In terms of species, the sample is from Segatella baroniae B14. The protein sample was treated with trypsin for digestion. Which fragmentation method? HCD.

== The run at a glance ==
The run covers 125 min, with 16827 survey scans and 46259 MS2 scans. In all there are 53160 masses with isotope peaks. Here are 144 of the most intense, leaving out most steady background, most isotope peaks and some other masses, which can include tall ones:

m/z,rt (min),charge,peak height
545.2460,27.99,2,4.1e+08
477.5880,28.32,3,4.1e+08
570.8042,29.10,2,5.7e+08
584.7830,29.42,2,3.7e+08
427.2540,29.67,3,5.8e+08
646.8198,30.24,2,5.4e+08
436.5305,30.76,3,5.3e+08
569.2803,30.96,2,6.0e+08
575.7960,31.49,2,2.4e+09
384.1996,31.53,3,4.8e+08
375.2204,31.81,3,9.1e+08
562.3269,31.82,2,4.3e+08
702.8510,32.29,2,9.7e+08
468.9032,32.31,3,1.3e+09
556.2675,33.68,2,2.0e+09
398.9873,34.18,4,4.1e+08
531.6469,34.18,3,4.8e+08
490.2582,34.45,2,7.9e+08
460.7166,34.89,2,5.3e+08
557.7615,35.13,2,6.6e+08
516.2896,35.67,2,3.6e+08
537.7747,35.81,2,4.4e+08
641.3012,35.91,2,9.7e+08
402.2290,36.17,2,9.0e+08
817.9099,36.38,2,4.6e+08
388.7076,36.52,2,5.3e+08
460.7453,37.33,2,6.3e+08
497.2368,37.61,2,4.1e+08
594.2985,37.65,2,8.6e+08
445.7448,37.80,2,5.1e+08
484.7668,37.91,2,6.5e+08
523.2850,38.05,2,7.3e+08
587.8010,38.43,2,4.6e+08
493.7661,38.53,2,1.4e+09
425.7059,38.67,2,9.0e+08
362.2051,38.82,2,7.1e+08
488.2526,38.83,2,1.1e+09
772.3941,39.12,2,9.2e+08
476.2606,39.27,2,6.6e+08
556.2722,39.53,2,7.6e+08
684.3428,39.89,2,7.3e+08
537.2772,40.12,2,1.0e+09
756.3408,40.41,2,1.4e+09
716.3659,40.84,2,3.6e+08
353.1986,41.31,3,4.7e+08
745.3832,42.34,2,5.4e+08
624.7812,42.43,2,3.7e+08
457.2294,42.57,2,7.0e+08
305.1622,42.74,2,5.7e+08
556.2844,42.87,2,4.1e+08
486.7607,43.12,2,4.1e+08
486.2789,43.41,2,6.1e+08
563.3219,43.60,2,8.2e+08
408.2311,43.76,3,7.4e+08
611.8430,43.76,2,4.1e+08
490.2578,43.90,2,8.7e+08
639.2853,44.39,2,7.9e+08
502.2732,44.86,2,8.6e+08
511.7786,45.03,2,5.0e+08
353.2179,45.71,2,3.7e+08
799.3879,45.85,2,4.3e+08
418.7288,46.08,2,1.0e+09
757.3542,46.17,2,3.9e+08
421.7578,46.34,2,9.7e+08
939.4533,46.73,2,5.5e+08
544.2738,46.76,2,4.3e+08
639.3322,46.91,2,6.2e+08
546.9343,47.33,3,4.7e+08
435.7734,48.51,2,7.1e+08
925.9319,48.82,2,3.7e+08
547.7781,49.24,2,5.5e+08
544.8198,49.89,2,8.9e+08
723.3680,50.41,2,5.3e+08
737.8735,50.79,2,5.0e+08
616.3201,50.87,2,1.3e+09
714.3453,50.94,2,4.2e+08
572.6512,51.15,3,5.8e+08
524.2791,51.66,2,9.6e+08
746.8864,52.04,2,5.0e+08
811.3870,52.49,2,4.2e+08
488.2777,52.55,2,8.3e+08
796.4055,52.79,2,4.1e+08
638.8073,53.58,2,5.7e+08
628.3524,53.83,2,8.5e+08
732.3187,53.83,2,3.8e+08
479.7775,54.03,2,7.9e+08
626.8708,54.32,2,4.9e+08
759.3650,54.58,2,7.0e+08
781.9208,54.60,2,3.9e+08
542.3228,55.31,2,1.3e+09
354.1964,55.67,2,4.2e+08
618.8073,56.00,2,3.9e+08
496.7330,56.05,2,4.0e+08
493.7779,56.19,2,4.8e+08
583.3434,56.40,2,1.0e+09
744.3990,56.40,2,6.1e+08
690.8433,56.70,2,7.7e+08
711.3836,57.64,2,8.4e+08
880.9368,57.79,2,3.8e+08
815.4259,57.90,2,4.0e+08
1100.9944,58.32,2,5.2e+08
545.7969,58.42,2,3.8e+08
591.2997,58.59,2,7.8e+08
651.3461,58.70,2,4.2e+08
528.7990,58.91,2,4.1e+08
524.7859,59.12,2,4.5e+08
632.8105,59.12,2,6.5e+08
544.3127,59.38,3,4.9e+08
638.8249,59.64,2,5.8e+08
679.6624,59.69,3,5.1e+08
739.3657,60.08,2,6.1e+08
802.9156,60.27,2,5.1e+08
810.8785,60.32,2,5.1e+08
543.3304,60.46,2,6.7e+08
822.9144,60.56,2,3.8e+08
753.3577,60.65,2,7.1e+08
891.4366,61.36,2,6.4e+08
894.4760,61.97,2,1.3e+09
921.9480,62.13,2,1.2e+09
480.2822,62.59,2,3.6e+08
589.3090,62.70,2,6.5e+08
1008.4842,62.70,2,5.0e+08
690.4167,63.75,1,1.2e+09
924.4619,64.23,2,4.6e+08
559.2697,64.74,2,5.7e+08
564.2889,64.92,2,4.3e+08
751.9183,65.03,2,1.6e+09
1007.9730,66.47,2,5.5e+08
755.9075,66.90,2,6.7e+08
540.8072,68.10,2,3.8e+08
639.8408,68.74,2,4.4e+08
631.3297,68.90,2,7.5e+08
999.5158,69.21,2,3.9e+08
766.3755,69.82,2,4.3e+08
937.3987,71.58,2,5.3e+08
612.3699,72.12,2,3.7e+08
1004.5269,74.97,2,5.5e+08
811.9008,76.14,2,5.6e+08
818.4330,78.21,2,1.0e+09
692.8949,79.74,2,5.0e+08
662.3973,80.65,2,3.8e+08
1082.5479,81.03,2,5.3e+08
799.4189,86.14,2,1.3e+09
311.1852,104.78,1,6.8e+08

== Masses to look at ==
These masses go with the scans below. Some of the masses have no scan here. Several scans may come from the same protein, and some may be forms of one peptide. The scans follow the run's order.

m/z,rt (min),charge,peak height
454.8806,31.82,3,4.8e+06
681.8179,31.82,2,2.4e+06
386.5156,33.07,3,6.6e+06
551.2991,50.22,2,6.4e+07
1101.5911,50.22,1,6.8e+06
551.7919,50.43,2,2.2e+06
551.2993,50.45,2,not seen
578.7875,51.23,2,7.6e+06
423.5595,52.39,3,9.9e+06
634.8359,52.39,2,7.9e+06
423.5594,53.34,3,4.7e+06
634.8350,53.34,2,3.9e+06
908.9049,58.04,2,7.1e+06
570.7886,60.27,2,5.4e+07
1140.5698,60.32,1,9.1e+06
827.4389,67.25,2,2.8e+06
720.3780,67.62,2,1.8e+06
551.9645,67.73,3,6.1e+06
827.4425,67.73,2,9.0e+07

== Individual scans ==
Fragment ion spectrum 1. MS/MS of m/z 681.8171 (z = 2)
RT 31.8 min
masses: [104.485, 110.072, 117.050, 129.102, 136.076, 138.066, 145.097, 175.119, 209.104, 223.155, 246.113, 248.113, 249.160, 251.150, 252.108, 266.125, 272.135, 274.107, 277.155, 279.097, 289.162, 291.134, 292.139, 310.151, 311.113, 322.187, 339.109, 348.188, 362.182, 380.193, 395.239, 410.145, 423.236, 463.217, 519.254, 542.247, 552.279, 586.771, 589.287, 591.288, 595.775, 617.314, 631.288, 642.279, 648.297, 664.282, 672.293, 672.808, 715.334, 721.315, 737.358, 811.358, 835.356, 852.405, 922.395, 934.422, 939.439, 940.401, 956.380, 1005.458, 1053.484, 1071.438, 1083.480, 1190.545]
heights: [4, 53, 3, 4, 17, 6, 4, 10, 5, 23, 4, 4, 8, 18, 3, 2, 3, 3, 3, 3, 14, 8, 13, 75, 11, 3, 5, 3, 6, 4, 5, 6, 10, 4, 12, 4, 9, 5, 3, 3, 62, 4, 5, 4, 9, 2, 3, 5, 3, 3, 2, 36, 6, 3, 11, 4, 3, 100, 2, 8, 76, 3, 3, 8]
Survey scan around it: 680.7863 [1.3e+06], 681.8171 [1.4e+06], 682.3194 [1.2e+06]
Peak labels:
110.072 → imm H
136.076 → imm Y
145.097 → a2
175.119 → y1
209.104 → int. AH
223.155 → int. HI-CO
251.150 → int. HI
272.135 → y2-NH3
289.162 → y2
292.139 → b3-H2O
310.151 → b3
322.187 → int. AHI
362.182 → int. HIE-H2O
380.193 → int. HIE
395.239 → a4
423.236 → b4
519.254 → y4
552.279 → b5
586.771 → y9-H2O^2
595.775 → y9^2
631.288 → y10^2
648.297 → y5
672.808 → p-H2O^2
715.334 → b6
811.358 → y6
922.395 → y7-H2O
940.401 → y7
1053.484 → y8
1190.545 → y9
Proposed sequence: TAHIEYETENR
Confidence in the match: confident
From: Elongation factor Tu (tuf, D8DU25, Segatella baroniae)

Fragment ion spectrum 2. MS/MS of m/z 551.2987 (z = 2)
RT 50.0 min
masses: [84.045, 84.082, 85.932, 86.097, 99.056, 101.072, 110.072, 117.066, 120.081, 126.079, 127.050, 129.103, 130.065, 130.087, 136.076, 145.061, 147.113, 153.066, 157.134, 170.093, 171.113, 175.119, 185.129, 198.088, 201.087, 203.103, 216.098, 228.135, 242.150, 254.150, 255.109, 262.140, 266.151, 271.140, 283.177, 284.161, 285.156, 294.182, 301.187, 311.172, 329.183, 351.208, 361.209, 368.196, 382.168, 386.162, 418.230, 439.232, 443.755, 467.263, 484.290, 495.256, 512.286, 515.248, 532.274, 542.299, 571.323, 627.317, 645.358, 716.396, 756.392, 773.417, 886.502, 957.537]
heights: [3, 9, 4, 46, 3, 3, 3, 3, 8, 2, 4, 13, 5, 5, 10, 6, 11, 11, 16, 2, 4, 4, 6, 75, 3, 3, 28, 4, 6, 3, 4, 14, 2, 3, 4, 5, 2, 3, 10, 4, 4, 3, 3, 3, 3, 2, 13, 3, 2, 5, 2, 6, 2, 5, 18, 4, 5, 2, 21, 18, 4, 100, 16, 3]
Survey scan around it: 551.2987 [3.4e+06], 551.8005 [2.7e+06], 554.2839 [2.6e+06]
Peak labels:
84.082 → imm K-NH3
86.097 → imm L/I
117.066 → a2
127.050 → b2-H2O
129.103 → y1-H2O
130.087 → y1-NH3
145.061 → b2
147.113 → y1
157.134 → int. AL-CO
171.113 → int. LG
185.129 → int. AL
198.088 → b3-H2O
216.098 → b3
228.135 → int. LN
242.150 → int. ALG
262.140 → y2
271.140 → int. NGV
285.156 → int. LNG
301.187 → a4
311.172 → b4-H2O
329.183 → b4
361.209 → y3
368.196 → b5-H2O
418.230 → y4
439.232 → b6-H2O
443.755 → y9^2
515.248 → y5-NH3
532.274 → y5
542.299 → p-H2O^2
645.358 → y6
716.396 → y7
756.392 → y8-NH3
773.417 → y8
886.502 → y9
957.537 → y10
Proposed sequence: GSALGALNGVDK
Confidence in the match: confident
From: Elongation factor Tu (tuf, D8DU25, Segatella baroniae)

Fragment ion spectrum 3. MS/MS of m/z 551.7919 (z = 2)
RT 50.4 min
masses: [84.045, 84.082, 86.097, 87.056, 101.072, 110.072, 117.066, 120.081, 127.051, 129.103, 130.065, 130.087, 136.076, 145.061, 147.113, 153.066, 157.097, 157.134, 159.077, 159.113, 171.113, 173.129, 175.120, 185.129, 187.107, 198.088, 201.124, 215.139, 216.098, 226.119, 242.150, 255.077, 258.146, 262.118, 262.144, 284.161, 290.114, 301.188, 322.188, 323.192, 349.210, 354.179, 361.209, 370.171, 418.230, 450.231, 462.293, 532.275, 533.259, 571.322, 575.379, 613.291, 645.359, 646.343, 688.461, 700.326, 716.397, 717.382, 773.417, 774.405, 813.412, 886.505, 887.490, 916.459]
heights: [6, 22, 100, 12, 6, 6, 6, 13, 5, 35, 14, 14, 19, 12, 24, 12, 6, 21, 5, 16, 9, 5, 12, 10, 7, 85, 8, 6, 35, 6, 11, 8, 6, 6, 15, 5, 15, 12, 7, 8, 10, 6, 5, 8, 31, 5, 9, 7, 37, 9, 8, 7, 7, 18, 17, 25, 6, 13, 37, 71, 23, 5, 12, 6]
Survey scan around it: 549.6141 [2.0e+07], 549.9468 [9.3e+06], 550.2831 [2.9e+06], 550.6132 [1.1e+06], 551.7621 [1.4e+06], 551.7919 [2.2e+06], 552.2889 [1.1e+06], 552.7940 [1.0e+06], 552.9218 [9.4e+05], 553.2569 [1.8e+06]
Compared with scan 2, this peptide measures about 0.99 Da heavier. Shared peaks include scan 2's b2, b3, y1, y2, y3 and y4. Moved by the same mass: scan 2's y5 to 533.259, y6 to 646.343, y7 to 717.382, y8 to 774.405, y9 to 887.490.
Peak labels:
84.082 → imm K-NH3
86.097 → imm L/I
117.066 → a2
127.051 → b2-H2O
129.103 → y1-H2O
130.087 → y1-NH3
145.061 → b2
147.113 → y1
157.097 → int. GV
157.134 → int. AL-CO
159.077 → int. SA
171.113 → int. LG
185.129 → int. AL
198.088 → b3-H2O
216.098 → b3
242.150 → int. ALG
262.144 → y2
361.209 → y3
418.230 → y4
533.259 → y5
646.343 → y6
717.382 → y7
774.405 → y8
887.490 → y9
Proposed sequence: GSALGALN[Deamidated]GVDK
Confidence in the match: confident
From: Elongation factor Tu (tuf, D8DU25, Segatella baroniae)

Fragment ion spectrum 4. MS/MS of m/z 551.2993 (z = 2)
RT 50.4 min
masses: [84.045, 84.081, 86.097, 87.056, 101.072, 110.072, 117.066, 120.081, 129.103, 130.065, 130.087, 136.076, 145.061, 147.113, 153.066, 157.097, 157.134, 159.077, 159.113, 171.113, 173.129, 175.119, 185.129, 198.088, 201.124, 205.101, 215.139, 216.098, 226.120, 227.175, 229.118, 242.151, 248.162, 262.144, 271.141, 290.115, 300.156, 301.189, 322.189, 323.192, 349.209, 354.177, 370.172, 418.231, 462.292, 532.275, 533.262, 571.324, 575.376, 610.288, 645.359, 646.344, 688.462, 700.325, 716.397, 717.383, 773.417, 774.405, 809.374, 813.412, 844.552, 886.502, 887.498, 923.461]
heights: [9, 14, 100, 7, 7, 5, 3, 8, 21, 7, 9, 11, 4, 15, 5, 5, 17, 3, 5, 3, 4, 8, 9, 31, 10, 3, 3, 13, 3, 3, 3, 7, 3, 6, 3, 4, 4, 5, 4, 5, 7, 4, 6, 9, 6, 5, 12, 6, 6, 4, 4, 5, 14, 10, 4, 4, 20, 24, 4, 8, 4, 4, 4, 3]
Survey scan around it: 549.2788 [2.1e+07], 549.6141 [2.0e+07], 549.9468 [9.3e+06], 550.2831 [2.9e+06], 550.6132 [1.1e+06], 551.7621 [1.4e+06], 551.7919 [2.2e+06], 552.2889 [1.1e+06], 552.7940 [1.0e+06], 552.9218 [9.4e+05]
The same precursor as scan 2 and at about the same time. Shared peaks include that scan's y1, y2, y4, y5, y6, y7, y8 and y9.
Peak labels:
84.081 → imm K-NH3
86.097 → imm L/I
87.056 → imm N
117.066 → a2
129.103 → y1-H2O
130.087 → y1-NH3
145.061 → b2
147.113 → y1
198.088 → b3-H2O
216.098 → b3
242.151 → int. ALG
262.144 → y2
271.141 → int. NGV
418.231 → y4
532.275 → y5
645.359 → y6
716.397 → y7
773.417 → y8
886.502 → y9
Proposed sequence: GSALGALNGVDK
Confidence in the match: confident
From: Elongation factor Tu (tuf, D8DU25, Segatella baroniae)
Likely also present: GSNGVILITTK [z=2] - y2 248.162, y3 349.209, y4 462.292, y5 575.376, y6 688.462, y8 844.552

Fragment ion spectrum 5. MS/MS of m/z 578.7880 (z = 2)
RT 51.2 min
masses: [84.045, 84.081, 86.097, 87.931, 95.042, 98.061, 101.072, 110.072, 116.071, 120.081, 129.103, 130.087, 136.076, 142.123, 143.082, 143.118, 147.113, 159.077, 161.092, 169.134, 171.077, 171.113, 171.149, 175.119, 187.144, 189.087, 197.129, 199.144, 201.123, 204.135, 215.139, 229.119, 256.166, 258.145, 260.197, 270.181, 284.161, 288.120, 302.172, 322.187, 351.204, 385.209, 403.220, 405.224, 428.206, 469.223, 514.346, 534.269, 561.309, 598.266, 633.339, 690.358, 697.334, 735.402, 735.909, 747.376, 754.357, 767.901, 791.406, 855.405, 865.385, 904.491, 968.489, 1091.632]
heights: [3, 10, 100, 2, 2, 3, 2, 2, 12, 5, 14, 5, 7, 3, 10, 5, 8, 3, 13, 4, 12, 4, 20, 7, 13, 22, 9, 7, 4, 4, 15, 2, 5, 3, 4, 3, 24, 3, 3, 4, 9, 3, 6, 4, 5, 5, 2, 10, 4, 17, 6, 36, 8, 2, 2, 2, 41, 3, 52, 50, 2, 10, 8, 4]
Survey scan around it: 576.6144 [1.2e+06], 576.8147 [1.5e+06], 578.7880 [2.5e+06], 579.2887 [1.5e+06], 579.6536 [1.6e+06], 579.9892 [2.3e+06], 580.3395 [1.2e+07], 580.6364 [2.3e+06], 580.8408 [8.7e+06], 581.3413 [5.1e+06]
Peak labels:
84.045 → imm E-H2O
86.097 → imm L/I
120.081 → imm F
159.077 → int. TG
161.092 → a2
171.077 → b2-H2O
175.119 → y1
187.144 → int. TI-CO
189.087 → b2
197.129 → int. TI-H2O
201.123 → int. VE-CO
215.139 → int. TI
229.119 → int. VE
258.145 → int. TGV
284.161 → b3-H2O
302.172 → b3
322.187 → y2
385.209 → b4-H2O
403.220 → b4
405.224 → y3-CH4SO
428.206 → y7^2
469.223 → y3
534.269 → y4-CH4SO
598.266 → y4
633.339 → y5-CH4SO
690.358 → y6-CH4SO
697.334 → y5
754.357 → y6
791.406 → y7-CH4SO
855.405 → y7
904.491 → y8-CH4SO
968.489 → y8
Proposed sequence: STITGVEM[Oxidation]FR
Confidence in the match: confident
From: Elongation factor Tu (tuf, D8DU25, Segatella baroniae)

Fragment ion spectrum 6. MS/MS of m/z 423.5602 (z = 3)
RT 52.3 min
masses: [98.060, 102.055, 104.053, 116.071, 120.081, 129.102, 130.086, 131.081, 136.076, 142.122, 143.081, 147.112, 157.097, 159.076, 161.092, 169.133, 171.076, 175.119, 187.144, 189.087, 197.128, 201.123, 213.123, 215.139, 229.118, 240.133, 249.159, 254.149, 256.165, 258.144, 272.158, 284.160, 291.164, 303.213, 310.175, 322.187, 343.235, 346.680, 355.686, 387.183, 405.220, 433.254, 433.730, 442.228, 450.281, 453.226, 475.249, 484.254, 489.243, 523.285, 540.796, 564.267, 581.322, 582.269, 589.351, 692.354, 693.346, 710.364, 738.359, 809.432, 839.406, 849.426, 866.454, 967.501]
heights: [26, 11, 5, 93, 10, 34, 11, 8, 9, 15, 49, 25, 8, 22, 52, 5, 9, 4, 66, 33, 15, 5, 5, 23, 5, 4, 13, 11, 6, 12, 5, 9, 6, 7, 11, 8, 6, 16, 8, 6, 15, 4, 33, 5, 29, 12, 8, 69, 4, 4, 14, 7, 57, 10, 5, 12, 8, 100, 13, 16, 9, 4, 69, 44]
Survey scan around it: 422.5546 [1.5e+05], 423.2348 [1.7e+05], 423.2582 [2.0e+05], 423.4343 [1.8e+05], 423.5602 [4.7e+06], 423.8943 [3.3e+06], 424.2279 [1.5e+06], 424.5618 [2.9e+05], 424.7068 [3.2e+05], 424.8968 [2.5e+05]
Relative to scan 5, this peptide measures about 112.10 Da heavier. The peaks in common include that scan's b2. Shifted by that mass: that scan's y3 to 581.322 (y4 here), y4 to 710.364 (y5 here), y5 to 809.432 (y6 here), y6 to 866.454 (y7 here), y7 to 967.501 (y8 here).
Peak labels:
102.055 → imm E
104.053 → imm M
120.081 → imm F
129.102 → y1-H2O
130.086 → y1-NH3
131.081 → int. TG-CO
147.112 → y1
157.097 → int. GV
159.076 → int. TG
161.092 → a2
171.076 → b2-H2O
187.144 → int. TI-CO
189.087 → b2
197.128 → int. TI-H2O
201.123 → int. VE-CO
215.139 → int. TI
229.118 → int. VE
240.133 → int. TGV-H2O
254.149 → int. ITG-H2O
258.144 → int. TGV
272.158 → int. ITG
284.160 → b3-H2O
291.164 → y4^2
303.213 → y2
346.680 → y5-H2O^2
355.686 → y5^2
387.183 → int. TGVE
405.220 → y6^2
433.254 → y3-NH3
433.730 → y7^2
442.228 → b5-H2O
450.281 → y3
475.249 → y8-H2O^2
484.254 → y8^2
540.796 → y9^2
581.322 → y4
692.354 → y5-H2O
710.364 → y5
809.432 → y6
849.426 → y7-NH3
866.454 → y7
967.501 → y8
Proposed sequence: STITGVEMFRK
Confidence in the match: confident
From: Elongation factor Tu (tuf, D8DU25, Segatella baroniae)

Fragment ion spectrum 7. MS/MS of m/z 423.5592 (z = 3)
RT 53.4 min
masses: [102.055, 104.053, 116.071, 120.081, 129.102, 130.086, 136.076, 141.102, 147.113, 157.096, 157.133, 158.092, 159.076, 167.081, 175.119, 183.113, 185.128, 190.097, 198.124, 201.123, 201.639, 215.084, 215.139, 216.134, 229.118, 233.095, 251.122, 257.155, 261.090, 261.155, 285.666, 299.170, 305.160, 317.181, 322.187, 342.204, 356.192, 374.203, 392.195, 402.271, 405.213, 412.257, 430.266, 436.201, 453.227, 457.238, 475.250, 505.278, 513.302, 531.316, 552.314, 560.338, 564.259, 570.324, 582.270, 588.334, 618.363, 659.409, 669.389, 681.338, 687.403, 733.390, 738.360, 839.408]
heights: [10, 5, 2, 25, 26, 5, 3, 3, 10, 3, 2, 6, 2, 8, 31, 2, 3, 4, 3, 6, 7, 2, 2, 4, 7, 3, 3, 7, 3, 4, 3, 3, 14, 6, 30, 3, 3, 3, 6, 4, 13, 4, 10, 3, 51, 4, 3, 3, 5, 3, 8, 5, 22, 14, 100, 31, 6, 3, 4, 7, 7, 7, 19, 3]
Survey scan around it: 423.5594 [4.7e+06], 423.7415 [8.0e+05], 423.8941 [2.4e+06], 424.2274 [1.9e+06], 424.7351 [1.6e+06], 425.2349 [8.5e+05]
Peak labels:
102.055 → imm E
104.053 → imm M
120.081 → imm F
129.102 → int. GV-CO
157.096 → int. GV
158.092 → y1-NH3
159.076 → int. TG
175.119 → y1
198.124 → b2-H2O
201.123 → int. VE-CO
215.139 → int. TI
216.134 → b2
229.118 → int. VE
233.095 → int. EM-CO
257.155 → b5-H2O^2
261.090 → int. EM
285.666 → b6-H2O^2
299.170 → b3-H2O
305.160 → y2-NH3
317.181 → b3
322.187 → y2
402.271 → a4
412.257 → b4-H2O
430.266 → b4
436.201 → y3-NH3
453.227 → y3
513.302 → b5-H2O
531.316 → b5
560.338 → a6
564.259 → y4-H2O
570.324 → b6-H2O
582.270 → y4
588.334 → b6
659.409 → a7
669.389 → b7-H2O
681.338 → y5
687.403 → b7
738.360 → y6
839.408 → y7
Proposed sequence: KSTITGVEMFR
Confidence in the match: confident
From: Elongation factor Tu (tuf, D8DU25, Segatella baroniae)

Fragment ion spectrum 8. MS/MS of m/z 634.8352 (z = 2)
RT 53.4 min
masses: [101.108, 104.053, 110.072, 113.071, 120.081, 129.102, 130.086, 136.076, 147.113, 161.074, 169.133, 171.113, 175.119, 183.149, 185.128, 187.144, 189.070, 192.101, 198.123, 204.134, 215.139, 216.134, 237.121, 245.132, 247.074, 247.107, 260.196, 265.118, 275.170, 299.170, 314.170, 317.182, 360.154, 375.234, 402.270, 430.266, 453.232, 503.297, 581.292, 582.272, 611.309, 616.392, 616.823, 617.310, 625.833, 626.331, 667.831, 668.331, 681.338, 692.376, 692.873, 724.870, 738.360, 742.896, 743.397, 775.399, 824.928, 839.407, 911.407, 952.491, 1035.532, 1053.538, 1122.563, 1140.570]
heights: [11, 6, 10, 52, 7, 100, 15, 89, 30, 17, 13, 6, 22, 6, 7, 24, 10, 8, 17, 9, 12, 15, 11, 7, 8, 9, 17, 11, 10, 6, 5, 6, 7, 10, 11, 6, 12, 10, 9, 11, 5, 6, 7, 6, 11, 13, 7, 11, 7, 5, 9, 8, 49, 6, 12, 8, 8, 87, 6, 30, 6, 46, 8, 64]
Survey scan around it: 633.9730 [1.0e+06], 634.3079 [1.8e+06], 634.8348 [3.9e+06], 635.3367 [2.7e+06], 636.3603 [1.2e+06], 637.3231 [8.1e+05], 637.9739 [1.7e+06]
The same neutral mass as scan 7, at another charge and at about the same time. Shared peaks include that scan's b3, b4, y1, y3, y4, y5, y6 and y7.
Peak labels:
101.108 → a1
104.053 → imm M
120.081 → imm F
175.119 → y1
187.144 → int. TI-CO
198.123 → b2-H2O
215.139 → int. TI
216.134 → b2
299.170 → b3-H2O
317.182 → b3
402.270 → a4
430.266 → b4
453.232 → y3
582.272 → y4
625.833 → p-H2O^2
626.331 → p-H2O^2 iso1
681.338 → y5
738.360 → y6
839.407 → y7
952.491 → y8
1035.532 → y9-H2O
1053.538 → y9
1122.563 → y10-H2O
1140.570 → y10
Proposed sequence: KSTITGVEMFR
Confidence in the match: confident
From: Elongation factor Tu (tuf, D8DU25, Segatella baroniae)

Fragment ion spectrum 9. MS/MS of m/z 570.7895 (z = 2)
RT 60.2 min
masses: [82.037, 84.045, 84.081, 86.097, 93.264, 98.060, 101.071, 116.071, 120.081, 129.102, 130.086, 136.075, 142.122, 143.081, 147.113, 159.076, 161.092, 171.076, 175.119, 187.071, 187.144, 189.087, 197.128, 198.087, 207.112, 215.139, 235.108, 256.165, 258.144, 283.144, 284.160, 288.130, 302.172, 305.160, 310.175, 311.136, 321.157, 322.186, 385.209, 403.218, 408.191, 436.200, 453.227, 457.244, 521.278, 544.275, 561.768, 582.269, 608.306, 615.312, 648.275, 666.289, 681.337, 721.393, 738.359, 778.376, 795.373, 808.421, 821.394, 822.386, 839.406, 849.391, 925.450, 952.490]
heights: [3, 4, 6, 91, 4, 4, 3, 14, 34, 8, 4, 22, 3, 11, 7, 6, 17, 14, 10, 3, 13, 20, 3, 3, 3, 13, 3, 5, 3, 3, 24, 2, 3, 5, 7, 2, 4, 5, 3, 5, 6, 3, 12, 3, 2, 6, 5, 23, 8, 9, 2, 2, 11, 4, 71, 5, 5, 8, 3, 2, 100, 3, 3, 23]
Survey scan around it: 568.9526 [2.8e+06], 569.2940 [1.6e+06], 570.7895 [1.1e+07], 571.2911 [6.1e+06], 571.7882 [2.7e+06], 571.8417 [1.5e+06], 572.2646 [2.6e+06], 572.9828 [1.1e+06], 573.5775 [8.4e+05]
Compared with scan 5, this peptide measures about 16.00 Da lighter. Recurring here: scan 5's b2, b3, b4, y1 and y2. Shifted by that mass: that scan's y3 to 453.227, y4 to 582.269, y5 to 681.337, y6 to 738.359, y7 to 839.406.
Peak labels:
84.045 → imm E-H2O
86.097 → imm L/I
120.081 → imm F
159.076 → int. TG
161.092 → a2
171.076 → b2-H2O
175.119 → y1
187.144 → int. TI-CO
189.087 → b2
197.128 → int. TI-H2O
215.139 → int. TI
258.144 → int. TGV
284.160 → b3-H2O
302.172 → b3
305.160 → y2-NH3
322.186 → y2
385.209 → b4-H2O
403.218 → b4
436.200 → y3-NH3
453.227 → y3
582.269 → y4
681.337 → y5
738.359 → y6
821.394 → y7-H2O
822.386 → y7-NH3
839.406 → y7
952.490 → y8
Proposed sequence: STITGVEMFR
Confidence in the match: confident
From: Elongation factor Tu (tuf, D8DU25, Segatella baroniae)

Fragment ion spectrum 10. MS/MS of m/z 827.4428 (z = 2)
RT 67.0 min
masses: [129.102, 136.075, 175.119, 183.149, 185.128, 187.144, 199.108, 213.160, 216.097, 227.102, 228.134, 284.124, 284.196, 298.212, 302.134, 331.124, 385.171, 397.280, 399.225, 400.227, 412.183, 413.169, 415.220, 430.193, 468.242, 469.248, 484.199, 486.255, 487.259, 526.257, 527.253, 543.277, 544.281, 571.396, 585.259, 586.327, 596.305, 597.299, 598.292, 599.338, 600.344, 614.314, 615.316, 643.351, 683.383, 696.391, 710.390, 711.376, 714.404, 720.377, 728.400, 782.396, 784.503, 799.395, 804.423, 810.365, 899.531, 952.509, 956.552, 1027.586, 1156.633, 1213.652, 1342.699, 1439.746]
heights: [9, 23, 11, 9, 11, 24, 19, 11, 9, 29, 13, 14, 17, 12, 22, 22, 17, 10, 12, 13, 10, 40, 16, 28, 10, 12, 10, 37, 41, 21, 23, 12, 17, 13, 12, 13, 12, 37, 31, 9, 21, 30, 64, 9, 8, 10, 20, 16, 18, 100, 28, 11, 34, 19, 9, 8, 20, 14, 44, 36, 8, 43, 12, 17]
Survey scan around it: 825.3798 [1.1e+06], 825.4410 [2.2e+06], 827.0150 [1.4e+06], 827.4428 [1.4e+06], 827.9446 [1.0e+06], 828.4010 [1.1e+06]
Peak labels:
175.119 → y1
187.144 → a2
284.124 → int. PEG
284.196 → a3
397.280 → int. GLLL
413.169 → int. PEGE
571.396 → y5
711.376 → y14-H2O^2
720.377 → y14^2
784.503 → y7
899.531 → y8
956.552 → y9
1027.586 → y10
1156.633 → y11
1213.652 → y12
1342.699 → y13
1439.746 → y14
Proposed sequence: TLPEGEAGDNVGLLLR
Confidence in the match: confident
From: Elongation factor Tu (tuf, D8DU25, Segatella baroniae)

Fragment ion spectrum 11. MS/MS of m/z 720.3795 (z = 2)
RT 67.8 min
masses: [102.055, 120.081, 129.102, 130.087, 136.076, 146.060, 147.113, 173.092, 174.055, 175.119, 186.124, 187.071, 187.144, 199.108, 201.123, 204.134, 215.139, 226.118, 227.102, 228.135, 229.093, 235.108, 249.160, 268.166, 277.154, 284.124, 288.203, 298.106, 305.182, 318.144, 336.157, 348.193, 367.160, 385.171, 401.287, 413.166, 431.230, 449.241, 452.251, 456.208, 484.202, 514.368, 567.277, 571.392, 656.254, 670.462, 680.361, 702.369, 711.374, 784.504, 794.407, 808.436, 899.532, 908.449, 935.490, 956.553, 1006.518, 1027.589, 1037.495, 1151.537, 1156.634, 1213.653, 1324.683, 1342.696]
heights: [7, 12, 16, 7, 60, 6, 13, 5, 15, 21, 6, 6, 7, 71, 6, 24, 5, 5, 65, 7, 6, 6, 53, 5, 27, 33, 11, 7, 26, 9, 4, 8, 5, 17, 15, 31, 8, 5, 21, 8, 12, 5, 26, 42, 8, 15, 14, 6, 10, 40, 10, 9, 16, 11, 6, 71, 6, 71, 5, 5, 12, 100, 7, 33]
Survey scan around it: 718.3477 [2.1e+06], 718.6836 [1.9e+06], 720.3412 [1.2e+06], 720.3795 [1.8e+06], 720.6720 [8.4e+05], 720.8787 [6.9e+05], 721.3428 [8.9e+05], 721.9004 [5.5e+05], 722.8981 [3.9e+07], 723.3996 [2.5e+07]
Compared with scan 10, the neutral mass is about 214.13 Da lighter. The peaks in common include that scan's y5, y7, y8, y9, y10, y11, y12 and y13.
Peak labels:
102.055 → imm E
175.119 → y1
187.071 → int. EG
199.108 → a2
227.102 → b2
284.124 → b3
288.203 → y2
385.171 → a4
401.287 → y3
413.166 → b4
456.208 → a5
484.202 → b5
514.368 → y4
571.392 → y5
656.254 → b7
670.462 → y6
711.374 → p-H2O^2
784.504 → y7
899.532 → y8
956.553 → y9
1027.589 → y10
1156.634 → y11
1213.653 → y12
1324.683 → y13-H2O
1342.696 → y13
Proposed sequence: PEGEAGDNVGLLLR
Confidence in the match: confident
From: Elongation factor Tu (tuf, D8DU25, Segatella baroniae)

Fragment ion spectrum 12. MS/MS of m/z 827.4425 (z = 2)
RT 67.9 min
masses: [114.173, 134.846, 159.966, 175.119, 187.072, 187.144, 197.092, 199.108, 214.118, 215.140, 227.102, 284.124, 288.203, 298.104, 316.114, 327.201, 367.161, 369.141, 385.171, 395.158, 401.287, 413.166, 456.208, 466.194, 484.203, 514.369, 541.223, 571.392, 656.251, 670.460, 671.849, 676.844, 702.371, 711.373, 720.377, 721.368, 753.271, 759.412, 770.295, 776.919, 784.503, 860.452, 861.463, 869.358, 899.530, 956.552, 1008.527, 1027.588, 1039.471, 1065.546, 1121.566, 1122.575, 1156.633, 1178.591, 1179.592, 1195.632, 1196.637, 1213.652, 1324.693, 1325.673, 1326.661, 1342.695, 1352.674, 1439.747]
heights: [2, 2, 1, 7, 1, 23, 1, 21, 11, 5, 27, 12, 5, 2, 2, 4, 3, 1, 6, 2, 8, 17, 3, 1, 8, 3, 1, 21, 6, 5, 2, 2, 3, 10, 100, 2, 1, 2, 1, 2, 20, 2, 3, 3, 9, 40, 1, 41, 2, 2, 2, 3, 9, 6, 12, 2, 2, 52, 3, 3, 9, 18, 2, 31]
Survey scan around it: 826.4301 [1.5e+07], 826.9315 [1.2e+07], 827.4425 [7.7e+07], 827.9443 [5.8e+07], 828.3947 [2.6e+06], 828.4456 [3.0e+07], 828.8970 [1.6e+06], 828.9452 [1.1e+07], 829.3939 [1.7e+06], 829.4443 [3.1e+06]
The same precursor as scan 10. The peaks in common include scan 10's y8, y9, y10, y11, y12, y13, y14 and y14^2.
Peak labels:
175.119 → y1
187.072 → int. EG
187.144 → a2
199.108 → int. PE-CO
215.140 → b2
227.102 → int. PE
284.124 → int. PEG
288.203 → y2
298.104 → int. EGE-H2O
316.114 → int. EGE
401.287 → y3
413.166 → int. PEGE
484.203 → int. PEGEA
514.369 → y4
541.223 → int. PEGEAG
571.392 → y5
670.460 → y6
671.849 → y13^2
711.373 → y14-H2O^2
720.377 → y14^2
776.919 → y15^2
784.503 → y7
899.530 → y8
956.552 → y9
1027.588 → y10
1156.633 → y11
1195.632 → y12-H2O
1196.637 → y12-H2O iso1
1213.652 → y12
1324.693 → y13-H2O
1325.673 → y13-NH3
1342.695 → y13
1439.747 → y14
Proposed sequence: TLPEGEAGDNVGLLLR
Confidence in the match: confident
From: Elongation factor Tu (tuf, D8DU25, Segatella baroniae)
Likely also present: VNIFGGGFTGQSQALR [z=2] - b2 214.118, b3 327.201, y7 759.412, y8 860.452, y11 1121.566, y12 1178.591

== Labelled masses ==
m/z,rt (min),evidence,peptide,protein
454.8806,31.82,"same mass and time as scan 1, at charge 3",TAHIEYETENR,tuf
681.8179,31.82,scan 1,TAHIEYETENR,tuf
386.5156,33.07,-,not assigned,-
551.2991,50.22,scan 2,GSALGALNGVDK,tuf
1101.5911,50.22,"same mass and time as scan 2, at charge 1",GSALGALNGVDK,tuf
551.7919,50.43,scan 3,GSALGALN[Deamidated]GVDK,tuf
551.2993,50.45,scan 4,GSALGALNGVDK,tuf
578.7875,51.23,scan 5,STITGVEM[Oxidation]FR,tuf
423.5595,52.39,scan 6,STITGVEMFRK,tuf
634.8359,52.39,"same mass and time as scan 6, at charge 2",STITGVEMFRK,tuf
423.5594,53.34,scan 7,KSTITGVEMFR,tuf
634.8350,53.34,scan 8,KSTITGVEMFR,tuf
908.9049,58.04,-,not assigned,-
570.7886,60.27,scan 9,STITGVEMFR,tuf
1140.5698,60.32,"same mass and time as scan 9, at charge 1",STITGVEMFR,tuf
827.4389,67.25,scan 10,TLPEGEAGDNVGLLLR,tuf
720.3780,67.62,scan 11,PEGEAGDNVGLLLR,tuf
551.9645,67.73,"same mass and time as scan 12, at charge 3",TLPEGEAGDNVGLLLR,tuf
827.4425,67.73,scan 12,TLPEGEAGDNVGLLLR,tuf

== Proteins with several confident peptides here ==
- Scans 1, 2, 3, 4, 5, 6, 7, 8, 9, 10, 11 and 12: 7 peptides of Elongation factor Tu (tuf, D8DU25, Segatella baroniae). These scans cover residues 67-77, 174-185 and 254-281 of its 336 residues.